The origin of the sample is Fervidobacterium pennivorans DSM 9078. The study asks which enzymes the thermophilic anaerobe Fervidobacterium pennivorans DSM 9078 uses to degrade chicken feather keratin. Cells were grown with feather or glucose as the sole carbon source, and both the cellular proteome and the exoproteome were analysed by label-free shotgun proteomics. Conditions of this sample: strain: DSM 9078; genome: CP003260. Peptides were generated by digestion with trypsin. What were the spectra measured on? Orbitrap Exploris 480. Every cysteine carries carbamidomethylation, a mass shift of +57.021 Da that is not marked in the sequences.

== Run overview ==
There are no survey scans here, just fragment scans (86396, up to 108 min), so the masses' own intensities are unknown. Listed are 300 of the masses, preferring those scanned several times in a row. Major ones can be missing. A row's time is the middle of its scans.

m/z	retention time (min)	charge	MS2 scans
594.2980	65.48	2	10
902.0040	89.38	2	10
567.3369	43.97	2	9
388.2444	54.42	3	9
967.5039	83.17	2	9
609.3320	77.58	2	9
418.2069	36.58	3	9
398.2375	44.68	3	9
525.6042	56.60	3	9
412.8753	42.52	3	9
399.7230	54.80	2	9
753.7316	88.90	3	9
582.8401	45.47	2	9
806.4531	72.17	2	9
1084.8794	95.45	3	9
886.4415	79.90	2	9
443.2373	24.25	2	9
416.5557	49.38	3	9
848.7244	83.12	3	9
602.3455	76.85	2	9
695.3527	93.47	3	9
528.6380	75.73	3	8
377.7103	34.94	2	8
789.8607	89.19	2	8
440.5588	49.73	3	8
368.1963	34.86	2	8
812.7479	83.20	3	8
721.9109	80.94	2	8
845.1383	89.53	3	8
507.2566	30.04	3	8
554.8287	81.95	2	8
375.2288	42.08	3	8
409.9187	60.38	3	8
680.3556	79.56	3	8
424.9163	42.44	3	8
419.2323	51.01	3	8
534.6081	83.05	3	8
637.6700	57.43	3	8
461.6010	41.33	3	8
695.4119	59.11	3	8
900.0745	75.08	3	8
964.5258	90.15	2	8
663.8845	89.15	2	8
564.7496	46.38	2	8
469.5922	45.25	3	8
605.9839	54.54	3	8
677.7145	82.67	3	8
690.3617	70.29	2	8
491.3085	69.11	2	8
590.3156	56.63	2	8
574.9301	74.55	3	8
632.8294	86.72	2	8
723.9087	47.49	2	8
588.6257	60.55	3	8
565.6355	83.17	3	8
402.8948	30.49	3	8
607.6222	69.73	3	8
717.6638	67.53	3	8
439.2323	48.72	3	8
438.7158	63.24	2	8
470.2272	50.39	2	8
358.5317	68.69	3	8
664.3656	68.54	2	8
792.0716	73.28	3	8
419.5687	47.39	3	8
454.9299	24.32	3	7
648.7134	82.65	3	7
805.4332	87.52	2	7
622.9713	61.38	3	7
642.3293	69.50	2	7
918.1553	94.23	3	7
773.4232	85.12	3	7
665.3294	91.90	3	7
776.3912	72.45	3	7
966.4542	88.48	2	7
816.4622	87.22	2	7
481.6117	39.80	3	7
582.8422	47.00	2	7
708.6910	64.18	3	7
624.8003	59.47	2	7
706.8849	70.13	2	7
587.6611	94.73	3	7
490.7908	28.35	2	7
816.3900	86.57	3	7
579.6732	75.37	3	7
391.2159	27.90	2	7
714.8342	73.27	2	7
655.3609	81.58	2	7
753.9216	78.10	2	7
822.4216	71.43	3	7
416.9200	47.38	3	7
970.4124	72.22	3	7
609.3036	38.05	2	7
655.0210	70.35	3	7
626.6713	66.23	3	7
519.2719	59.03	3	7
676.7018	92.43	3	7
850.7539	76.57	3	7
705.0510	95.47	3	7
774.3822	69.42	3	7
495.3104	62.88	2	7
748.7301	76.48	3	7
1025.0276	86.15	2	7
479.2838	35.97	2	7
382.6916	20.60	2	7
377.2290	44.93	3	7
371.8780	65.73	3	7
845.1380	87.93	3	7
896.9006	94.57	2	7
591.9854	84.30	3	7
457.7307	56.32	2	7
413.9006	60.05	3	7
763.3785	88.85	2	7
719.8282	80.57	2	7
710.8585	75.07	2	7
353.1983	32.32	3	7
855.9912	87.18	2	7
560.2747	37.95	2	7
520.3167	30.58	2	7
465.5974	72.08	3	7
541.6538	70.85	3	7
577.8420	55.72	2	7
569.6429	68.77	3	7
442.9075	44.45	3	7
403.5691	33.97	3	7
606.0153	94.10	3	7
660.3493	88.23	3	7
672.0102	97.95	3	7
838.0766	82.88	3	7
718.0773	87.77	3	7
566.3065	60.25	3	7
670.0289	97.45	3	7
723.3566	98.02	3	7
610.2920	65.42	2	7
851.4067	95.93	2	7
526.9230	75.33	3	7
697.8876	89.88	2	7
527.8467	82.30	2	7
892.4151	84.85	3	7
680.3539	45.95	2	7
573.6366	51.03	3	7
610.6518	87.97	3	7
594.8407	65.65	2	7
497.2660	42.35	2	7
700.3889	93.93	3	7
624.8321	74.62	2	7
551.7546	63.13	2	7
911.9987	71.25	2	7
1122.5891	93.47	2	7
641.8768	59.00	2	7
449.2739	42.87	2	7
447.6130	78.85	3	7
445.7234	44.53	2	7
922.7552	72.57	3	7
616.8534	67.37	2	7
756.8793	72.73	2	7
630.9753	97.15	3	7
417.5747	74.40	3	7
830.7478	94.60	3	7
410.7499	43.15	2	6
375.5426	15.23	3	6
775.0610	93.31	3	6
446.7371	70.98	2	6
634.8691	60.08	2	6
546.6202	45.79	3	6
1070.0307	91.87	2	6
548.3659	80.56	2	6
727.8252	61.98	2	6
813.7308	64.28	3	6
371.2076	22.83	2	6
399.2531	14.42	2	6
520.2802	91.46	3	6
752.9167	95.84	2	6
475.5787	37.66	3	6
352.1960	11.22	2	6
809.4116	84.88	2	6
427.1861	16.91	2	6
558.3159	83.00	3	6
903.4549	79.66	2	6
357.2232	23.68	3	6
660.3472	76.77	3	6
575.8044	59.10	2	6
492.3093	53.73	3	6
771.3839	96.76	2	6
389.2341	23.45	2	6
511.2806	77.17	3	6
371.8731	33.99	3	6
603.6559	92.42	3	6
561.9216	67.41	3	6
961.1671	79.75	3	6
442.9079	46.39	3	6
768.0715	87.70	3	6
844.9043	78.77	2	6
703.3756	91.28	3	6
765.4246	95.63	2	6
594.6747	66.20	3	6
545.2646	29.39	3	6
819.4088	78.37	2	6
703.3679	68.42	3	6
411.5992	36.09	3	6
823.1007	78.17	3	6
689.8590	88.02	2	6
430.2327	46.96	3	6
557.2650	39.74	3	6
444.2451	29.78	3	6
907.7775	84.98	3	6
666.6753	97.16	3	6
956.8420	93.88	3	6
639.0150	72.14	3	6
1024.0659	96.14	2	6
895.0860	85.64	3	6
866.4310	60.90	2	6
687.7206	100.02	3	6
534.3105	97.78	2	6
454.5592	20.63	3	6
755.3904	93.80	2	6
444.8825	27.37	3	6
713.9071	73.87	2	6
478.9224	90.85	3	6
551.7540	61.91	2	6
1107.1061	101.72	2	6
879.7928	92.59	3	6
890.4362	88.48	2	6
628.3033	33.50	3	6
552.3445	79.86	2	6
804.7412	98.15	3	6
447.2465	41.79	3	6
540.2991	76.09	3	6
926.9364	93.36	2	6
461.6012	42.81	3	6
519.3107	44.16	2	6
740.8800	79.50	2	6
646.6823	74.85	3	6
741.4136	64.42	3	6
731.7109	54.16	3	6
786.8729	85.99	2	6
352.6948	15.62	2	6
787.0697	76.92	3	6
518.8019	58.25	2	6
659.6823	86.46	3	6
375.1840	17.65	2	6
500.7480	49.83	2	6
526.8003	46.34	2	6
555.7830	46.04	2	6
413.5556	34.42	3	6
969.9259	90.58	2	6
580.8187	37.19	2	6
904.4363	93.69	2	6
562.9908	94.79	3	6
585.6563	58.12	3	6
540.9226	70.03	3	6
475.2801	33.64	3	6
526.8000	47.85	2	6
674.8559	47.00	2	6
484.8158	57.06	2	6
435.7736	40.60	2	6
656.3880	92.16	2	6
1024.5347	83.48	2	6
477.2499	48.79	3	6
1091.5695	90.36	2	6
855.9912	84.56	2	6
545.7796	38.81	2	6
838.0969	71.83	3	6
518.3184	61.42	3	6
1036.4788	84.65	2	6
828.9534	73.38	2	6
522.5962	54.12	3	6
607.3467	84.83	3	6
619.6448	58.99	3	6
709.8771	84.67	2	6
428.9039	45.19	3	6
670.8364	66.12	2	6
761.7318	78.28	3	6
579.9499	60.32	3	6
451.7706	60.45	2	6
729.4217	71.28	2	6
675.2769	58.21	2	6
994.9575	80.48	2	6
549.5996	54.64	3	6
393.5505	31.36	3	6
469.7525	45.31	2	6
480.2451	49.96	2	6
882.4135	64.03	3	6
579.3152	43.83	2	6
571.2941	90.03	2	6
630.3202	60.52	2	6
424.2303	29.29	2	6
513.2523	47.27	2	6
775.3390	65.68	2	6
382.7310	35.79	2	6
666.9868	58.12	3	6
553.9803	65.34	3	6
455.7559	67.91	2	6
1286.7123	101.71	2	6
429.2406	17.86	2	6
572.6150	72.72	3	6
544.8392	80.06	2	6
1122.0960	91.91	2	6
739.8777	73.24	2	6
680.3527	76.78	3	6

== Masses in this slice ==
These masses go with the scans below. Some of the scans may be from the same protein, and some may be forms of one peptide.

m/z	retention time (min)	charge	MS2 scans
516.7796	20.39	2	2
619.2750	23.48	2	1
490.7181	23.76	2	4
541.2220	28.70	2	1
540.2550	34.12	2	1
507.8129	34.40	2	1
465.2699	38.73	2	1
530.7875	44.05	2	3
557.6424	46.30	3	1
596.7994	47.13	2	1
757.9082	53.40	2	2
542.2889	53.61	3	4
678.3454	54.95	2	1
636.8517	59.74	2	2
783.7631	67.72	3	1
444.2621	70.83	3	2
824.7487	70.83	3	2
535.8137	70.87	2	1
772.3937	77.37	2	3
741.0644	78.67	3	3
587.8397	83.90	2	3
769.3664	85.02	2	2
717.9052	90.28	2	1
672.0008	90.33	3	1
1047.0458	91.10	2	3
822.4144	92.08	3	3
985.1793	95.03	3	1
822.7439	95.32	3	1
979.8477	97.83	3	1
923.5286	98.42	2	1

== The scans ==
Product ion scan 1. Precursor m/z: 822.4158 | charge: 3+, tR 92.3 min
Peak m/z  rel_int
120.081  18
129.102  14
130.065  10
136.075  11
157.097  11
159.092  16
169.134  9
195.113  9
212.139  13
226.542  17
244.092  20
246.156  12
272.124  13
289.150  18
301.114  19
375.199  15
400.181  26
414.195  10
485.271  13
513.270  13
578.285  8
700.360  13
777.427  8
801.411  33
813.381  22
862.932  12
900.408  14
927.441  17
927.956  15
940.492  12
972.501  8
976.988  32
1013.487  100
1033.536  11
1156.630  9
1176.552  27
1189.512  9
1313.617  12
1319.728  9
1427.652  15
Best match: VGDQIVEAILNHYPDTPIDEAR [0.99]
Protein: Oligopeptide/dipeptide ABC transporter, ATP-binding protein (Ferpe_1459, H9UDD5)
Fragment ions:
1013.487  y9
801.411  y7
976.988  y17^2
1176.552  y10
400.181  b4
244.092  internal DQ
301.114  internal GDQ
375.199  y3
1427.652  y12
129.102  a2
485.271  a5
513.270  b5
272.124  b3
700.360  y6
862.932  y15^2
246.156  y2
1313.617  y11
157.097  b2
1033.536  y18^2
136.075  imm Y
414.195  internal GDQI

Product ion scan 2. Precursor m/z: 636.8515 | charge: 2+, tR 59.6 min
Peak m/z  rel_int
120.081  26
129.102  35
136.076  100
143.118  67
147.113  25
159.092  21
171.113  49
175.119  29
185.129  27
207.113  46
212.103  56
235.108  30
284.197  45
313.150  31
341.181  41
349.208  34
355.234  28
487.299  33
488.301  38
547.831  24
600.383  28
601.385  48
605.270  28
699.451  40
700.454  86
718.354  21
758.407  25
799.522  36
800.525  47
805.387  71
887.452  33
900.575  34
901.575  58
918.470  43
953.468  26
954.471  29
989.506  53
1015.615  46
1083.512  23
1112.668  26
Best match: AVIALSLSCNPK [0.99]
Protein: Oligopeptide/dipeptide ABC transporter, ATP-binding protein (Ferpe_1459, H9UDD5)
Fragment ions:
805.387  y7
143.118  a2
989.506  y9
171.113  b2
284.197  b3
918.470  y8
341.181  y3-17
129.102  y1-18
605.270  y5
355.234  b4
147.113  y1
718.354  y6

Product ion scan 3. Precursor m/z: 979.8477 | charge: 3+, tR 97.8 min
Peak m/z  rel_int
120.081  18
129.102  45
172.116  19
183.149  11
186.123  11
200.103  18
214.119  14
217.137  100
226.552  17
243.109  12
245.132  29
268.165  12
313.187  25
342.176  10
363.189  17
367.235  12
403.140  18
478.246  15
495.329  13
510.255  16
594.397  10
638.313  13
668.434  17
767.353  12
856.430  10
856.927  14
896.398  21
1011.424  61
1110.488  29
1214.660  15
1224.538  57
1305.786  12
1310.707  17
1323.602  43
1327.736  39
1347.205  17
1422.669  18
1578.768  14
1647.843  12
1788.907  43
Best match: MLGGFSLTTLKPIGVVVNVDEEQFSEK [0.99]
Protein: GTPase, probable translation factor (Ferpe_1263, H9UCV0)
Fragment ions:
217.137  a2
1011.424  y8
1224.538  y10
129.102  y1-18
1788.907  y16
1323.602  y11
245.132  b2
1110.488  y9
313.187  internal VVN
896.398  y7
120.081  imm F
1422.669  y12
1347.205  y25^2
363.189  y3
510.255  y4
214.119  internal VN
1578.768  y14
638.313  y5
367.235  internal PIGV
268.165  internal PIG
767.353  y6
186.123  internal VN-28

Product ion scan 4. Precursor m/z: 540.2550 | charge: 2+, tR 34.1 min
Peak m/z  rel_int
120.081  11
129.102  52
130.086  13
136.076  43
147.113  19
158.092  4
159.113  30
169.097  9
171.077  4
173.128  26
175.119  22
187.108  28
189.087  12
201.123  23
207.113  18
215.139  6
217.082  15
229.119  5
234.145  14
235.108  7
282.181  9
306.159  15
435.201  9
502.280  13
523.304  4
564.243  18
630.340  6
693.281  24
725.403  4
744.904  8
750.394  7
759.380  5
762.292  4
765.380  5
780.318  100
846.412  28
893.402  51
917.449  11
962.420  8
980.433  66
Best match: VSLSEEEMR [0.99]
Protein: Oligopeptide/dipeptide ABC transporter, ATP-binding protein (Ferpe_1459, H9UDD5)
Fragment ions:
780.318  y6
980.433  y8
893.402  y7
159.113  a2
187.108  b2
173.128  internal SL-28
693.281  y5
201.123  internal SL
175.119  y1
564.243  y4
306.159  y2
217.082  internal SE
189.087  internal SE-28
282.181  b3-18
169.097  b2-18
435.201  y3
962.420  y8-18
158.092  y1-17

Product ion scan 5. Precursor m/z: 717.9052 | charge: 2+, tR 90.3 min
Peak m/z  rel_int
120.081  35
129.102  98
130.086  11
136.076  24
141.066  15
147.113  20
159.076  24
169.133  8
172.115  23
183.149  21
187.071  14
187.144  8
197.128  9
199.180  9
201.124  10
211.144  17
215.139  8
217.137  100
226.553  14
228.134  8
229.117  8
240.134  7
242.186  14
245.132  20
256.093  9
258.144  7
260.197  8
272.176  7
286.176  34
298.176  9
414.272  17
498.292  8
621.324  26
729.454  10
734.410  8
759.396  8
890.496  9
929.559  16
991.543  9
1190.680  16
Best match: MLGGFSLTTLKPIG [0.90]
Protein: GTPase, probable translation factor (Ferpe_1263, H9UCV0)
Fragment ions:
217.137  a2
120.081  imm F
286.176  y3
245.132  b2
414.272  y4
929.559  y9
1190.680  y12
729.454  y7
228.134  internal LGG

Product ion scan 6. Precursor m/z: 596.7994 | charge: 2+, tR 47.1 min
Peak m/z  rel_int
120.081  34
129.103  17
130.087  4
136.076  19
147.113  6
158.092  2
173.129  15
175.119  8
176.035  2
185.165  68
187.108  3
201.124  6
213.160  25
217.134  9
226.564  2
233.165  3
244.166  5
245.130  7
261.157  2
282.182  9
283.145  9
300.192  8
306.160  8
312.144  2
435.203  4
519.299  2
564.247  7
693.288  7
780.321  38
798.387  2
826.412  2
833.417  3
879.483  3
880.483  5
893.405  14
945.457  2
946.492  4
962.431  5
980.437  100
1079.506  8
Relative to scan 4, this peptide measures about 113.09 Da heavier. Recurring here: scan 4's y1, y2, y3, y4, y5, y6, y7 and y8. Shifted by that mass: scan 4's b2 to 300.192 (b3 here).
Best match: LVSLSEEEMR [0.99]
Protein: Oligopeptide/dipeptide ABC transporter, ATP-binding protein (Ferpe_1459, H9UDD5)
Fragment ions:
980.437  y8
185.165  a2
780.321  y6
213.160  b2
173.129  internal SL-28
893.405  y7
282.182  b3-18
175.119  y1
1079.506  y9
300.192  b3
306.160  y2
693.288  y5
564.247  y4
201.124  internal SL
962.431  y8-18
435.203  y3
187.108  internal VS
158.092  y1-17

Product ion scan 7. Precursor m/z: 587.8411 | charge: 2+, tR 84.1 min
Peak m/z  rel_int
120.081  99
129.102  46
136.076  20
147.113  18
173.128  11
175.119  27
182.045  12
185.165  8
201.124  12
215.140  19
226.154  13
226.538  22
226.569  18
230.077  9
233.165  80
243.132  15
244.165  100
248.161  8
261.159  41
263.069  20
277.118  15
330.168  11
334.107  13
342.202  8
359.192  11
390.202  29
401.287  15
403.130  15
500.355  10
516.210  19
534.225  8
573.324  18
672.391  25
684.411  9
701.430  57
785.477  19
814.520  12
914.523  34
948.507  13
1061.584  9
Best match: LFELVTLDPK [0.99]
Protein: Oligopeptide/dipeptide ABC transporter, ATP-binding protein (Ferpe_1459, H9UDD5)
Fragment ions:
244.165  y2
120.081  imm F
233.165  a2
129.102  y1-18
261.159  b2
914.523  y8
390.202  b3
672.391  y6
215.140  internal TL
785.477  y7
573.324  y5
147.113  y1
277.118  internal FE
243.132  internal EL
226.154  y2-18
201.124  internal VT
330.168  internal TLD
173.128  internal VT-28
359.192  y3
1061.584  y9
342.202  internal ELV

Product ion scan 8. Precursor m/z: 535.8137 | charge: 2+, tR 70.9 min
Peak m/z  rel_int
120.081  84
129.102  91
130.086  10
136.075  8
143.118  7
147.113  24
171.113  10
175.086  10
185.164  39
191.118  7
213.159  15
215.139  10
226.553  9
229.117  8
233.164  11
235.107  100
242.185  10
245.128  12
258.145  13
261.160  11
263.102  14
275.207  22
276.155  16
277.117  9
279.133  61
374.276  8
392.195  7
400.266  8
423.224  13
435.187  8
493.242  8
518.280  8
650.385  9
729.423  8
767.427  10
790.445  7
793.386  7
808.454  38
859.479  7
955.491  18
Best match: ELVTLDPKR [0.45]; alternatively LTSPGLQLNK [0.10]
Protein: Oligopeptide/dipeptide ABC transporter, ATP-binding protein (Ferpe_1459, H9UDD5), if the peptide is right
Fragment ions, assuming the first:
258.145  y4^2
215.139  a2
400.266  y3
729.423  y6

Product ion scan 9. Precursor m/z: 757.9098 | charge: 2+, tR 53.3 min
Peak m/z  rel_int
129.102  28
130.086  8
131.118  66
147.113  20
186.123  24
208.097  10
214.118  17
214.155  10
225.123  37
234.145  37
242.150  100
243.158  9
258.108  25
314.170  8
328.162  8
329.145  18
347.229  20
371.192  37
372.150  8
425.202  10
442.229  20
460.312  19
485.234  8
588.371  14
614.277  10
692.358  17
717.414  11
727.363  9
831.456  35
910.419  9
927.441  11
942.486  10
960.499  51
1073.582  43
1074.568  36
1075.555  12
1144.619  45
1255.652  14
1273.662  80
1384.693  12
Best match: IQEALENEQLLSK [0.99]
Protein: GTPase, probable translation factor (Ferpe_1263, H9UCV0)
Fragment ions:
242.150  b2
1273.662  y11
960.499  y8
1144.619  y10
1073.582  y9
371.192  b3
225.123  b2-17
234.145  y2
831.456  y7
129.102  y1-18
258.108  internal QE
147.113  y1
442.229  b4
347.229  y3
460.312  y4
329.145  internal QEA
692.358  y12-18^2
1255.652  y11-18
588.371  y5
1384.693  y12-17
717.414  y6
927.441  b8
425.202  b4-17
214.155  a2
942.486  y8-18
910.419  b8-17
372.150  internal NEQ
130.086  y1-17
485.234  internal NEQL
314.170  internal EAL

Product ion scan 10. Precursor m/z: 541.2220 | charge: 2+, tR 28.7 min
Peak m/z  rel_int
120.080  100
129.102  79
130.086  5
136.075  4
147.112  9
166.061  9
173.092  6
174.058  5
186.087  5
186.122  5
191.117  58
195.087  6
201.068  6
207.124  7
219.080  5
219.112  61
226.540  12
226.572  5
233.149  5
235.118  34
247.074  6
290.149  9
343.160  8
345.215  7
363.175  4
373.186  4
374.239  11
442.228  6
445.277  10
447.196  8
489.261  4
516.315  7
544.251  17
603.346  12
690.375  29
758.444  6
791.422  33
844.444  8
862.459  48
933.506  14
Best match: MDQYPHQY [0.55]
Protein: Oligopeptide/dipeptide ABC transporter, ATP-binding protein (Ferpe_1459, H9UDD5), if the peptide is right
Fragment ions:
544.251  y4
447.196  y3
247.074  b2
219.080  a2
136.075  imm Y

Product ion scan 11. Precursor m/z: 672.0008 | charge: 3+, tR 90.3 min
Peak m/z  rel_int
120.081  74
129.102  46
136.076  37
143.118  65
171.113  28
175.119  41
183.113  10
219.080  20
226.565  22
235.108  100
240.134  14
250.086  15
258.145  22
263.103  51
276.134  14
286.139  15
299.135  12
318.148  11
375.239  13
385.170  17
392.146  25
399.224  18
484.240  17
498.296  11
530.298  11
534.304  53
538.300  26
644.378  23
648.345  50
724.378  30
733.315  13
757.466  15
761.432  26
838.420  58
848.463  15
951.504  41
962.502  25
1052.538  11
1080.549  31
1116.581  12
Best match: GISMVFQAAM(ox)NSLNPVYR [0.80]; alternatively GISM(ox)VFQAAMNSLNPVYR [0.10]
Protein: Oligopeptide/dipeptide ABC transporter, ATP-binding protein (Ferpe_1459, H9UDD5)
Fragment ions, assuming the first:
120.081  imm F
143.118  a2
534.304  y4
648.345  y5
175.119  y1
136.076  imm Y
171.113  b2
761.432  y6
962.502  y8
258.145  b3
848.463  y7
240.134  b3-18
1116.581  y10-64
318.148  internal SMV
Probably mixed in: DFELNWYTVR, 2+, precursor 671.82. Ions: b2 263.103, b3 392.146, y4 538.300, y5 724.378, y6 838.420, y7 951.504, y8 1080.549

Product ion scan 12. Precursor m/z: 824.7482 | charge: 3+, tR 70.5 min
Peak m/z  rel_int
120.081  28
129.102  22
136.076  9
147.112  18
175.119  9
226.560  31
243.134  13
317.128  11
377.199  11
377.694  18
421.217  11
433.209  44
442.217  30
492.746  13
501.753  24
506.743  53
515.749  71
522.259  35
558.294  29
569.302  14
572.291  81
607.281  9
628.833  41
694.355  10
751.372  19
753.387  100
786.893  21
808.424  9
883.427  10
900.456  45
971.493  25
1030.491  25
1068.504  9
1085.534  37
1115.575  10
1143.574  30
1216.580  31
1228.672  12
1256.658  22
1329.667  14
Best match: RPMHPYTFLLMNAFPSHVGEK [0.99]
Protein: Oligopeptide/dipeptide ABC transporter, ATP-binding protein (Ferpe_1459, H9UDD5)
Fragment ions:
753.387  y7
572.291  b9^2
515.749  b8^2
506.743  b8-18^2
900.456  y8
433.209  b7-18^2
628.833  b10^2
1085.534  y10
522.259  b4
1216.580  y11
442.217  b7^2
1143.574  b9
120.081  imm F
971.493  y9
1030.491  b8
129.102  y1-18
1256.658  b10
786.893  b13^2
751.372  b12^2
147.112  y1
1329.667  y12
569.302  y5
421.217  internal PSHV
317.128  internal MNA
377.199  y7^2
694.355  b11^2
883.427  b7
1115.575  a9
136.076  imm Y
607.281  internal PSHVGE
1068.504  y10-17

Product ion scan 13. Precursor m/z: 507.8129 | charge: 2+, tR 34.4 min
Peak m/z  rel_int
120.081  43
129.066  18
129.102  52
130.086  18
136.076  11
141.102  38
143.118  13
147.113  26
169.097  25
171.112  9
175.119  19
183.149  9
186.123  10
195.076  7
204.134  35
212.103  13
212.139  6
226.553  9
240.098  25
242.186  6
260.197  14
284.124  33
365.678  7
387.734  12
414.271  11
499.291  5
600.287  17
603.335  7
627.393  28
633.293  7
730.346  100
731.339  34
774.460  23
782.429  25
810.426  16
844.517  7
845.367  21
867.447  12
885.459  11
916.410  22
Best match: AVLKVEDLK [0.90]
Protein: Oligopeptide/dipeptide ABC transporter, ATP-binding protein (Ferpe_1459, H9UDD5)
Fragment ions:
129.102  y1-18
147.113  y1
130.086  y1-17
260.197  y2
143.118  a2
171.112  b2
844.517  y7
603.335  y5
242.186  y2-18

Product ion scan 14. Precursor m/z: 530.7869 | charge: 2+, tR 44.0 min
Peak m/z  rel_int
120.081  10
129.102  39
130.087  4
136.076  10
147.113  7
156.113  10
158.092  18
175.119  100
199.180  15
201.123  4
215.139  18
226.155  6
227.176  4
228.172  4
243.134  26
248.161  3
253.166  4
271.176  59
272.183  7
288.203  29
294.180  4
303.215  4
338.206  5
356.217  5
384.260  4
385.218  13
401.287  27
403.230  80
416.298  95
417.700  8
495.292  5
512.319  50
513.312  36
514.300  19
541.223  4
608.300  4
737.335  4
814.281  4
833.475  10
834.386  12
Best match: ILPENAEFK [0.90]
Protein: Oligopeptide/dipeptide ABC transporter, ATP-binding protein (Ferpe_1459, H9UDD5)
Fragment ions:
129.102  y1-18
199.180  a2
834.386  y7
120.081  imm F
417.700  y7^2
147.113  y1
227.176  b2
737.335  y6
608.300  y5
294.180  y2
130.087  y1-17

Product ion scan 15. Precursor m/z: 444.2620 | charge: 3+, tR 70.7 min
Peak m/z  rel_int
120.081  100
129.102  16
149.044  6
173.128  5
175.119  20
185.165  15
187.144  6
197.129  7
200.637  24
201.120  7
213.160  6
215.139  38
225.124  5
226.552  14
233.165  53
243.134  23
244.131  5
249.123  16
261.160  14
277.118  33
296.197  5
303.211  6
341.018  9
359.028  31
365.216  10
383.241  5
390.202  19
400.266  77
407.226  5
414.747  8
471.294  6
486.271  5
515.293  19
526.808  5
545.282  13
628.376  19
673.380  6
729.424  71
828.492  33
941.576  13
Compared with scan 7, this peptide measures about 156.10 Da heavier. The peaks in common include scan 7's b2 and b3. Shifted by that mass: scan 7's y1 to 303.211 (y2 here), y2 to 400.266 (y3 here), y3 to 515.293 (y4 here), y5 to 729.424 (y6 here), y6 to 828.492 (y7 here).
Best match: LFELVTLDPKR [0.99]
Protein: Oligopeptide/dipeptide ABC transporter, ATP-binding protein (Ferpe_1459, H9UDD5)
Fragment ions:
120.081  imm F
400.266  y3
729.424  y6
233.165  a2
215.139  internal TL
828.492  y7
277.118  internal FE
200.637  y3^2
243.134  internal EL
175.119  y1
628.376  y5
390.202  b3
515.293  y4
249.123  internal FE-28
185.165  internal LV-28
261.160  b2
941.576  y8
365.216  y6^2
414.747  y7^2
197.129  internal TL-18
187.144  internal TL-28
303.211  y2
213.160  internal LV
471.294  y8^2
225.124  internal EL-18
383.241  y3-17
526.808  y9-18^2

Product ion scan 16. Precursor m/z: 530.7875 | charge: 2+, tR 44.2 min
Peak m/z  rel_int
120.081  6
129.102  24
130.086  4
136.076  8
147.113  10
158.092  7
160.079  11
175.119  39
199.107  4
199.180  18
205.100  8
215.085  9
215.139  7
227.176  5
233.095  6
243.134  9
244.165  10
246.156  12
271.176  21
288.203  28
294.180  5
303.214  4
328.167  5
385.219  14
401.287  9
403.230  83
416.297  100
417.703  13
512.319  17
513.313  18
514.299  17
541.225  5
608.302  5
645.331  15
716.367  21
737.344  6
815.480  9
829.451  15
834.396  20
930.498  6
The same precursor as scan 14 and at about the same time. Shared peaks include scan 14's b2, y1, y2, y5, y6, y7 and y7^2.
Best match: ILPENAEFK [0.90]
Protein: Oligopeptide/dipeptide ABC transporter, ATP-binding protein (Ferpe_1459, H9UDD5)
Fragment ions:
129.102  y1-18
834.396  y7
199.180  a2
417.703  y7^2
147.113  y1
120.081  imm F
737.344  y6
227.176  b2
608.302  y5
294.180  y2
130.086  y1-17
Probably mixed in: MTLAGNLDAR, 2+, precursor 531.27. Ions: y1 175.119, b2 233.095, y2 246.156, y6 645.331, y7 716.367, y8 829.451, y9 930.498

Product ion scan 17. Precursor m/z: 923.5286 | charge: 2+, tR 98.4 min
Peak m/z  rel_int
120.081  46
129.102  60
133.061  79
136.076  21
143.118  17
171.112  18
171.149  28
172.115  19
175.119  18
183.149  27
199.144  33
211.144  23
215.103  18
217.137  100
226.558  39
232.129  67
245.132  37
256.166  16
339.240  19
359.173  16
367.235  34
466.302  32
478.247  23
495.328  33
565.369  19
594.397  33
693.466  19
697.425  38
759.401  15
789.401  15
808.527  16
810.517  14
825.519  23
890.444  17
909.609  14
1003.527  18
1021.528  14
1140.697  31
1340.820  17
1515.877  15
Against scan 5, this peptide measures about 411.25 Da heavier. Shared peaks include scan 5's b2. Shifted by that mass: scan 5's y3 to 697.425 (y7 here), y4 to 825.519 (y8 here), y7 to 1140.697 (y11 here), y9 to 1340.820 (y13 here).
Best match: MLGGFSLTTLKPIGVVVN [0.99]
Protein: GTPase, probable translation factor (Ferpe_1263, H9UCV0)
Fragment ions:
217.137  a2
133.061  y1
232.129  y2
120.081  imm F
697.425  y7
245.132  b2
367.235  internal PIGV
199.144  internal VV
466.302  internal PIGVV
1140.697  y11
171.149  internal VV-28
183.149  internal PI-28
211.144  internal PI
825.519  y8
339.240  internal LKP
565.369  internal PIGVVV
1003.527  b10-18
171.112  internal LG
215.103  y2-17
1340.820  y13
890.444  b9-18
143.118  internal LG-28
256.166  internal GVV
359.173  b4
789.401  b8-18

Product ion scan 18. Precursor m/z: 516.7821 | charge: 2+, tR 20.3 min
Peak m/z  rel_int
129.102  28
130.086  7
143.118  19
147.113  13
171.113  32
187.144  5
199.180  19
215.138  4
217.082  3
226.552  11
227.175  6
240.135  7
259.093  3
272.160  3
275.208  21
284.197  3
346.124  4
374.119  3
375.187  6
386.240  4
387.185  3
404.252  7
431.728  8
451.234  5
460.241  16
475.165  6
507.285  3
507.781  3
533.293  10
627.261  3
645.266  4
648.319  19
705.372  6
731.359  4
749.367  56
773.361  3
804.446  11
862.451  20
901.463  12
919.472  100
Best match: IGLTDEEKK [0.99]
Protein: GTPase, probable translation factor (Ferpe_1263, H9UCV0)
Fragment ions:
919.472  y8
749.367  y6
171.113  b2
129.102  y1-18
275.208  y2
862.451  y7
648.319  y5
143.118  a2
460.241  y8^2
147.113  y1
901.463  y8-18
533.293  y4
431.728  y7^2
130.086  y1-17
404.252  y3
475.165  internal TDEE
375.187  y6^2
451.234  y8-18^2
187.144  internal LT-28
346.124  internal TDE
731.359  y6-18
386.240  y3-18
215.138  internal LT
507.781  p-18^2
259.093  internal EE
284.197  b3
217.082  internal TD
387.185  internal EEK
272.160  internal GLT
374.119  internal DEE

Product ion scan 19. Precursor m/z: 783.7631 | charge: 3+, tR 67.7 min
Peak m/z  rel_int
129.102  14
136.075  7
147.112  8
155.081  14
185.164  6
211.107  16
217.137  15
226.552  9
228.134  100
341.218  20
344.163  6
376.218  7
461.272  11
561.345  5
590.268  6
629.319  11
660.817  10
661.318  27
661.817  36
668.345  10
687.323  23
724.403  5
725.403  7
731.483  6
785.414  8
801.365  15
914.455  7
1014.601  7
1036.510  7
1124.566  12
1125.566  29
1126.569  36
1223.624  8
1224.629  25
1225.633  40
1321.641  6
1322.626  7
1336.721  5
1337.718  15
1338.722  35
Best match: KKLFTIPGEPPNLLNPPTGCR [0.90]
Protein: Oligopeptide/dipeptide ABC transporter, ATP-binding protein (Ferpe_1459, H9UDD5)
Fragment ions:
687.323  y6
801.365  y7
129.102  b2^2
1124.566  y10-17
668.345  y12^2
1014.601  b9
914.455  y8
344.163  y6^2
731.483  b6
590.268  y5

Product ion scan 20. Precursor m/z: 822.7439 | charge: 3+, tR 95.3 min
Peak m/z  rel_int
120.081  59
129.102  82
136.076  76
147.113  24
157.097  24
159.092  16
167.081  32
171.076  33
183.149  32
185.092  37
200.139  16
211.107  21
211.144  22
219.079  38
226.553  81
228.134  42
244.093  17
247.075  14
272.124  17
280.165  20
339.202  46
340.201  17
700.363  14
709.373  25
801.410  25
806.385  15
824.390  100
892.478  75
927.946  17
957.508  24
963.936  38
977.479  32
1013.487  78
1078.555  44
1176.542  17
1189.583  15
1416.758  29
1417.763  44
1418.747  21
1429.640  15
Relative to scan 1, this peptide measures about 0.98 Da heavier. The peaks in common include that scan's b2, b3, y6, y7, y9 and y10. Moved by the same mass, divided by the ion's charge: scan 1's y17^2 to 977.479.
Best match: VGDQIVEAILN(deam)HYPDTPIDEAR [0.80]
Protein: Oligopeptide/dipeptide ABC transporter, ATP-binding protein (Ferpe_1459, H9UDD5), if the peptide is right
Fragment ions:
129.102  a2
1013.487  y9
136.076  imm Y
977.479  y17^2
801.410  y7
157.097  b2
272.124  b3
1176.542  y10
927.946  y16^2
700.363  y6

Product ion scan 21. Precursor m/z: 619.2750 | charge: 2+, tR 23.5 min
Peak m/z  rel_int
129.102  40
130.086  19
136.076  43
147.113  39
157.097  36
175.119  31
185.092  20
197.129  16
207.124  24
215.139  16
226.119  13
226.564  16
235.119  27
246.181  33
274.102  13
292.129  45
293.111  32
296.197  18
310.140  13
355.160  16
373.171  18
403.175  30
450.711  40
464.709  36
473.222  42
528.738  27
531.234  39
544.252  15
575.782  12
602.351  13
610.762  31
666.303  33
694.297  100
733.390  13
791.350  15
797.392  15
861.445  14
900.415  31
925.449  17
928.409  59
Best match: RMDQYPHQY [0.99]
Protein: Oligopeptide/dipeptide ABC transporter, ATP-binding protein (Ferpe_1459, H9UDD5)
Fragment ions:
694.297  b5
928.409  b7
292.129  y2-18
136.076  imm Y
531.234  b4
464.709  b7^2
666.303  a5
293.111  y2-17
610.762  p-17^2
900.415  a7
403.175  b3
528.738  b8^2
791.350  b6
544.252  y4
310.140  y2

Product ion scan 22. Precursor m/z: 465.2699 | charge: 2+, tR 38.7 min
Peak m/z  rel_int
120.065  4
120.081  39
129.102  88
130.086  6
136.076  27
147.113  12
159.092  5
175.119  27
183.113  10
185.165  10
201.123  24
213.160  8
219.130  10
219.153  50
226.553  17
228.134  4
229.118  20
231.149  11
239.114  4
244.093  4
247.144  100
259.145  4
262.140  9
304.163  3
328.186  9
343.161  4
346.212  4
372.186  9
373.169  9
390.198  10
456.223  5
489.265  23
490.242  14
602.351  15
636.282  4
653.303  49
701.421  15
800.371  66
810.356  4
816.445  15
Best match: LDVIVQDK [0.99]
Protein: Oligopeptide/dipeptide ABC transporter, ATP-binding protein (Ferpe_1459, H9UDD5)
Fragment ions:
129.102  y1-18
201.123  a2
489.265  y4
229.118  b2
701.421  y6
602.351  y5
816.445  y7
147.113  y1
390.198  y3
262.140  y2
328.186  b3
372.186  y3-18
373.169  y3-17
130.086  y1-17
343.161  internal VQD

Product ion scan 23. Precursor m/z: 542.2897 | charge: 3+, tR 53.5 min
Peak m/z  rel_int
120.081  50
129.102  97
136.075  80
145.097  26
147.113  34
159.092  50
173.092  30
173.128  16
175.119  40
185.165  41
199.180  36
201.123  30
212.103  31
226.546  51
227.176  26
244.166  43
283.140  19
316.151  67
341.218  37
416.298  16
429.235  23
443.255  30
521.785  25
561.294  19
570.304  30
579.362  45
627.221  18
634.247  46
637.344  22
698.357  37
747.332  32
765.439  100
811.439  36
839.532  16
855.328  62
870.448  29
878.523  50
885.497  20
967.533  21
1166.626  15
Best match: GATAVDAAGVIHSDLAR via the M+1 peak [0.90]
Protein: GTPase, probable translation factor (Ferpe_1263, H9UCV0)
Fragment ions:
175.119  y1
698.357  y6
811.439  y7
212.103  b3-18
967.533  y9
283.140  b4-18
561.294  y5

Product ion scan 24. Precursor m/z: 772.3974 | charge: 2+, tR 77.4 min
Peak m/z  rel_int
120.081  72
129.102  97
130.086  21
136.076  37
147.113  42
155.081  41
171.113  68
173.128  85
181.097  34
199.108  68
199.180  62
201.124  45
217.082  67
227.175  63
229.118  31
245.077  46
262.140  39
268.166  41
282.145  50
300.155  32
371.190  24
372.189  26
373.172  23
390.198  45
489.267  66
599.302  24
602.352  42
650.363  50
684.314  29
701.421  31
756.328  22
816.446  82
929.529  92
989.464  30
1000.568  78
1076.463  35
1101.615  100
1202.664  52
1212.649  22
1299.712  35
Relative to scan 22, this peptide measures about 614.25 Da heavier. The peaks in common include that scan's y1, y2, y3, y4, y5, y6 and y7.
Best match: DEPTTALDVIVQDK [0.99]
Protein: Oligopeptide/dipeptide ABC transporter, ATP-binding protein (Ferpe_1459, H9UDD5)
Fragment ions:
1101.615  y10
129.102  y1-18
929.529  y8
816.446  y7
1000.568  y9
199.108  internal PT
171.113  internal PT-28
217.082  a2
489.267  y4
1202.664  y11
282.145  internal PTT-18
650.363  y12^2
245.077  b2
201.124  internal LD-28
390.198  y3
147.113  y1
602.352  y5
262.140  y2
1299.712  y12
181.097  internal PT-18
300.155  internal PTT
229.118  internal LD
701.421  y6
372.189  y3-18
371.190  internal PTTA
599.302  internal PTTALD
373.172  y3-17
130.086  y1-17

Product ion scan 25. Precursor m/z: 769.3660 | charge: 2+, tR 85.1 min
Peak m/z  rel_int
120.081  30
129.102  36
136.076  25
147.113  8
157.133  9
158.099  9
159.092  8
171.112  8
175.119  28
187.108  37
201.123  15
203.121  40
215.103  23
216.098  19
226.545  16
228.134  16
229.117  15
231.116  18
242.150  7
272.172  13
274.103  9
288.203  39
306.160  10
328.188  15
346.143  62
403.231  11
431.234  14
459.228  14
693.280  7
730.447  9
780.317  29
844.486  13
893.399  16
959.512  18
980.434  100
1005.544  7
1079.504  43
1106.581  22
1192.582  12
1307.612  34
Compared with scan 6, this peptide measures about 345.13 Da heavier. Recurring here: scan 6's y1, y2, y5, y6, y7, y8 and y9.
Best match: MVDLVSLSEEEMR [0.99]
Protein: Oligopeptide/dipeptide ABC transporter, ATP-binding protein (Ferpe_1459, H9UDD5)
Fragment ions:
980.434  y8
346.143  b3
1079.504  y9
203.121  a2
187.108  internal VS
1307.612  y11
780.317  y6
175.119  y1
215.103  internal VD
231.116  b2
893.399  y7
201.123  internal SL
229.117  internal DL
328.188  internal VDL
459.228  b4
431.234  a4
1192.582  y10
306.160  y2
693.280  y5

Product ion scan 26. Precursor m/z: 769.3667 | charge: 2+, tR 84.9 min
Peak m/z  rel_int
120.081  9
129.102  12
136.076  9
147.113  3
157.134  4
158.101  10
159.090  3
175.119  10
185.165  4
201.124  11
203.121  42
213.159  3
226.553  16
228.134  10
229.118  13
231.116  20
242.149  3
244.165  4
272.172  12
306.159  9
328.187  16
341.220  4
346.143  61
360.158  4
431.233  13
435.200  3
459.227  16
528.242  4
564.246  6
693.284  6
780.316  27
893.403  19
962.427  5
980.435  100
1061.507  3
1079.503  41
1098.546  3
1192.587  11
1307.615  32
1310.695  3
Same precursor as scan 25 and at about the same time. The peaks in common include scan 25's y2, y5, y6, y7, y8, y9, y10 and y11.
Best match: MVDLVSLSEEEMR [0.99]
Protein: Oligopeptide/dipeptide ABC transporter, ATP-binding protein (Ferpe_1459, H9UDD5)
Fragment ions:
980.435  y8
346.143  b3
203.121  a2
1079.503  y9
1307.615  y11
780.316  y6
231.116  b2
893.403  y7
328.187  internal VDL
459.227  b4
229.118  internal DL
431.233  a4
201.124  internal SL
1192.587  y10
175.119  y1
306.159  y2
564.246  y4
693.284  y5
962.427  y8-18
185.165  internal LV-28
435.200  y3
213.159  internal LV

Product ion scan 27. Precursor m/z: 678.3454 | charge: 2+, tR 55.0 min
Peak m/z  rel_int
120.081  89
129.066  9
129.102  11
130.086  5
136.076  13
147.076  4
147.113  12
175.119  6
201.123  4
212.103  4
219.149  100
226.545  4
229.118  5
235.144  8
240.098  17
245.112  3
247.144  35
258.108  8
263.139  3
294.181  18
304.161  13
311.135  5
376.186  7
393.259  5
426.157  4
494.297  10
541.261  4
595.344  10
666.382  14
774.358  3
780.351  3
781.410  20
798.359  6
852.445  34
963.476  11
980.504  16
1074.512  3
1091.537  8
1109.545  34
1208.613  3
Best match: FVEQADATTVFK [0.99]
Protein: Oligopeptide/dipeptide ABC transporter, ATP-binding protein (Ferpe_1459, H9UDD5)
Fragment ions:
219.149  a2
120.081  imm F
247.144  b2
1109.545  y10
852.445  y8
781.410  y7
294.181  y2
240.098  internal EQ-18
980.504  y9
666.382  y6
147.113  y1
129.102  y1-18
963.476  y9-17
595.344  y5
494.297  y4
1091.537  y10-18
258.108  internal EQ
376.186  b3
130.086  y1-17
229.118  internal VE
201.123  internal TV
1208.613  y11

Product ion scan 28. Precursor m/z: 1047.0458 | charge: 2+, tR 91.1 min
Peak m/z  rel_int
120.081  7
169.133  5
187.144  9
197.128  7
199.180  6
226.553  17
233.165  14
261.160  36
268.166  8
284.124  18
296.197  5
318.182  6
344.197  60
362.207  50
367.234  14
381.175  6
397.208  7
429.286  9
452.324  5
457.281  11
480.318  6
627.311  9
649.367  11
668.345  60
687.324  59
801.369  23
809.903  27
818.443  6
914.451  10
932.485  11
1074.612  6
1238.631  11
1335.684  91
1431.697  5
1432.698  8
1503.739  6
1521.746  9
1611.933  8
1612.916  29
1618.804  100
Relative to scan 19, the neutral mass is about 256.19 Da lighter. The peaks in common include scan 19's y6, y7, y8 and y12^2.
Best match: LFTIPGEPPNLLNPPTGCR [0.99]
Protein: Oligopeptide/dipeptide ABC transporter, ATP-binding protein (Ferpe_1459, H9UDD5)
Fragment ions:
1618.804  y15
1335.684  y12
668.345  y12^2
344.197  b3-18
687.324  y6
362.207  b3
261.160  b2
809.903  y15^2
801.369  y7
284.124  internal PGE
233.165  a2
1238.631  y11
457.281  b4-18
649.367  internal PPNLLN
914.451  y8
1521.746  y14
268.166  internal IPG
120.081  imm F
397.208  internal IPGE
381.175  internal PGEP
1503.739  y14-18

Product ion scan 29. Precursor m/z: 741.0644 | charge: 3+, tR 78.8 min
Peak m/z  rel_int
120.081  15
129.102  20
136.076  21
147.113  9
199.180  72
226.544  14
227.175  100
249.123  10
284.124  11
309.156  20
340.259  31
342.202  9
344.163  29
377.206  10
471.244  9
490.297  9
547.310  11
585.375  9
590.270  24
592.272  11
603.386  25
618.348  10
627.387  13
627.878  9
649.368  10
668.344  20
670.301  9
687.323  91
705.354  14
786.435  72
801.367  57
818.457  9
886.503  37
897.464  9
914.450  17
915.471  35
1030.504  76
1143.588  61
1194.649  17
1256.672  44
Compared with scan 28, this peptide measures about 128.09 Da heavier. The peaks in common include scan 28's y6, y7, y8 and y12^2. Moved by the same mass: scan 28's b3 to 490.297 (b4 here).
Best match: KLFTIPGEPPNLLNPPTGCR [0.90]
Protein: Oligopeptide/dipeptide ABC transporter, ATP-binding protein (Ferpe_1459, H9UDD5)
Fragment ions:
687.323  y6
801.367  y7
886.503  b8
344.163  y6^2
603.386  b5
590.270  y5
668.344  y12^2
309.156  internal PPN
1194.649  b11
914.450  y8
120.081  imm F
592.272  internal PGEPPN
284.124  internal PGE
649.368  internal PPNLLN
585.375  b5-18
670.301  y6-17
490.297  b4
Probably mixed in: ILLLDEPAAGLTEK, 2+, precursor 741.92. Ions: y1 147.113, b2 227.175, b3 340.259, y5 547.310, y6 618.348, y8 786.435, y9 915.471, y10 1030.504, y11 1143.588, y12 1256.672

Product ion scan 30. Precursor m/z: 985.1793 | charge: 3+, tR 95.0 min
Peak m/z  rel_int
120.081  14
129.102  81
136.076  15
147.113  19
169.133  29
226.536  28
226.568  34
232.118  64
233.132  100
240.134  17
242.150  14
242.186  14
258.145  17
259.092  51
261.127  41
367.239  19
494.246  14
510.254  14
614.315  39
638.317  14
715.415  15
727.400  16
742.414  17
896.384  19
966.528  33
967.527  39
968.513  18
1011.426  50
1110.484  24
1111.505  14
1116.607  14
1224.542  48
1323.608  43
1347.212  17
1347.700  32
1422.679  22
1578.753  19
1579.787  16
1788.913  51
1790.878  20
Relative to scan 3, this peptide measures about 15.99 Da heavier. Recurring here: scan 3's y8, y9, y10, y11, y12, y14, y16 and y25^2. Moved by the same mass: scan 3's b2 to 261.127.
Best match: M(ox)LGGFSLTTLKPIGVVVNVDEEQFSEK [0.99]
Protein: GTPase, probable translation factor (Ferpe_1263, H9UCV0)
Fragment ions:
233.132  a2
129.102  y1-18
259.092  internal EE
1788.913  y16
1011.426  y8
1224.542  y10
1323.608  y11
261.127  b2
1110.484  y9
1422.679  y12
147.113  y1
1578.753  y14
896.384  y7
1347.212  y25^2
258.145  y2-18
510.254  y4
242.186  internal LK
1116.607  y20^2
638.317  y5
120.081  imm F

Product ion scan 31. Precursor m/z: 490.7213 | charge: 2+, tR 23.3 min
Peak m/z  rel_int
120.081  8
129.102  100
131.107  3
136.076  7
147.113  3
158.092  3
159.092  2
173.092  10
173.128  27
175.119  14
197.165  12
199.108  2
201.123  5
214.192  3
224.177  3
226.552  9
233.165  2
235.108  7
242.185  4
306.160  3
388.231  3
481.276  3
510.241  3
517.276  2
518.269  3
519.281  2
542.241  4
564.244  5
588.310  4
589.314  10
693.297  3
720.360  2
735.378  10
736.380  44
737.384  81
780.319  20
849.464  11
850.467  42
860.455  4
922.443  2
Relative to scan 4, this peptide measures about 99.07 Da lighter. Shared peaks include that scan's y1, y2, y4 and y6.
Best match: SLSEEEMR [0.80]
Protein: Oligopeptide/dipeptide ABC transporter, ATP-binding protein (Ferpe_1459, H9UDD5), if the peptide is right
Fragment ions:
173.128  a2
780.319  y6
175.119  y1
201.123  b2
564.244  y4
158.092  y1-17
306.160  y2

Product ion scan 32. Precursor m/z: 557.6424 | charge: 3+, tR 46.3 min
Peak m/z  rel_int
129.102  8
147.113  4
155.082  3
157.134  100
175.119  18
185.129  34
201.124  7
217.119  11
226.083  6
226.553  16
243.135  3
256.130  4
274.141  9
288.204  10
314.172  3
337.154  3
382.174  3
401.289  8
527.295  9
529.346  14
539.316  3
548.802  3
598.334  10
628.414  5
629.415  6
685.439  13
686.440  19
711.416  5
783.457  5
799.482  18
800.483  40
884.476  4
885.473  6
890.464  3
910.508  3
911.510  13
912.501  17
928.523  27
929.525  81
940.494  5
Compared with scan 9, the neutral mass is about 156.10 Da heavier. The peaks in common include scan 9's y1. Shifted by that mass: scan 9's b3 to 527.295 (b4 here), b4 to 598.334 (b5 here).
Best match: RIQEALENEQLLSK [0.90]
Protein: GTPase, probable translation factor (Ferpe_1263, H9UCV0)
Fragment ions:
217.119  y2-17
598.334  b5
527.295  b4
129.102  y1-18
711.416  b6
147.113  y1

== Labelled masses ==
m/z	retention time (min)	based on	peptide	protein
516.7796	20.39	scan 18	IGLTDEEKK	GTPase, probable translation factor (H9UCV0)
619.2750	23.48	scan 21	RMDQYPHQY	Oligopeptide/dipeptide ABC transporter, ATP-binding protein (H9UDD5)
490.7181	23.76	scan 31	SLSEEEMR (uncertain)	Oligopeptide/dipeptide ABC transporter, ATP-binding protein (H9UDD5), if the peptide is right
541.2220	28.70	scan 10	MDQYPHQY (uncertain)	Oligopeptide/dipeptide ABC transporter, ATP-binding protein (H9UDD5), if the peptide is right
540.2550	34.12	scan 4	VSLSEEEMR	Oligopeptide/dipeptide ABC transporter, ATP-binding protein (H9UDD5)
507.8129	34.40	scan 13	AVLKVEDLK	Oligopeptide/dipeptide ABC transporter, ATP-binding protein (H9UDD5)
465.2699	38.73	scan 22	LDVIVQDK	Oligopeptide/dipeptide ABC transporter, ATP-binding protein (H9UDD5)
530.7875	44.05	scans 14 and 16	ILPENAEFK	Oligopeptide/dipeptide ABC transporter, ATP-binding protein (H9UDD5)
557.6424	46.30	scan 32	RIQEALENEQLLSK	GTPase, probable translation factor (H9UCV0)
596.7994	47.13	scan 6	LVSLSEEEMR	Oligopeptide/dipeptide ABC transporter, ATP-binding protein (H9UDD5)
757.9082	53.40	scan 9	IQEALENEQLLSK	GTPase, probable translation factor (H9UCV0)
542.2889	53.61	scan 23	GATAVDAAGVIHSDLAR via the M+1 peak	GTPase, probable translation factor (H9UCV0)
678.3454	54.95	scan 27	FVEQADATTVFK	Oligopeptide/dipeptide ABC transporter, ATP-binding protein (H9UDD5)
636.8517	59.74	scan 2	AVIALSLSCNPK	Oligopeptide/dipeptide ABC transporter, ATP-binding protein (H9UDD5)
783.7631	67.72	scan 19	KKLFTIPGEPPNLLNPPTGCR	Oligopeptide/dipeptide ABC transporter, ATP-binding protein (H9UDD5)
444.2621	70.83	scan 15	LFELVTLDPKR	Oligopeptide/dipeptide ABC transporter, ATP-binding protein (H9UDD5)
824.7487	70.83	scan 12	RPMHPYTFLLMNAFPSHVGEK	Oligopeptide/dipeptide ABC transporter, ATP-binding protein (H9UDD5)
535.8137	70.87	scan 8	ELVTLDPKR (only a guess)	Oligopeptide/dipeptide ABC transporter, ATP-binding protein (H9UDD5), if the peptide is right
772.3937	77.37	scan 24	DEPTTALDVIVQDK	Oligopeptide/dipeptide ABC transporter, ATP-binding protein (H9UDD5)
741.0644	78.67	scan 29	KLFTIPGEPPNLLNPPTGCR	Oligopeptide/dipeptide ABC transporter, ATP-binding protein (H9UDD5)
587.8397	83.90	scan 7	LFELVTLDPK	Oligopeptide/dipeptide ABC transporter, ATP-binding protein (H9UDD5)
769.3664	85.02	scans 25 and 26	MVDLVSLSEEEMR	Oligopeptide/dipeptide ABC transporter, ATP-binding protein (H9UDD5)
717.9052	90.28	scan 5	MLGGFSLTTLKPIG	GTPase, probable translation factor (H9UCV0)
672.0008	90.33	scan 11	GISMVFQAAM(ox)NSLNPVYR (site uncertain)	Oligopeptide/dipeptide ABC transporter, ATP-binding protein (H9UDD5)
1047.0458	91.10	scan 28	LFTIPGEPPNLLNPPTGCR	Oligopeptide/dipeptide ABC transporter, ATP-binding protein (H9UDD5)
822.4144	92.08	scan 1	VGDQIVEAILNHYPDTPIDEAR	Oligopeptide/dipeptide ABC transporter, ATP-binding protein (H9UDD5)
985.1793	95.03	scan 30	M(ox)LGGFSLTTLKPIGVVVNVDEEQFSEK	GTPase, probable translation factor (H9UCV0)
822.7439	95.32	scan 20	VGDQIVEAILN(deam)HYPDTPIDEAR (uncertain)	Oligopeptide/dipeptide ABC transporter, ATP-binding protein (H9UDD5), if the peptide is right
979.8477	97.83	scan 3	MLGGFSLTTLKPIGVVVNVDEEQFSEK	GTPase, probable translation factor (H9UCV0)
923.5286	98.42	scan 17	MLGGFSLTTLKPIGVVVN	GTPase, probable translation factor (H9UCV0)

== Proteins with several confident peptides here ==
- Scans 1, 2, 4, 6, 7, 11, 12, 13, 14, 15, 16, 19, 21, 22, 24, 25, 26, 27, 28 and 29: 18 peptides of Oligopeptide/dipeptide ABC transporter, ATP-binding protein (Ferpe_1459, H9UDD5). These scans cover residues 2-10, 56-64, 76-88, 94-133, 139-157, 165-176, 181-194 and 235-288 of its 333 residues. Scans 8, 10, 20 and 31 may belong here too.
- Scans 3, 5, 9, 17, 18, 23, 30 and 32: 7 peptides of GTPase, probable translation factor (Ferpe_1263, H9UCV0). These scans cover residues 156-205 and 289-305 of its 354 residues.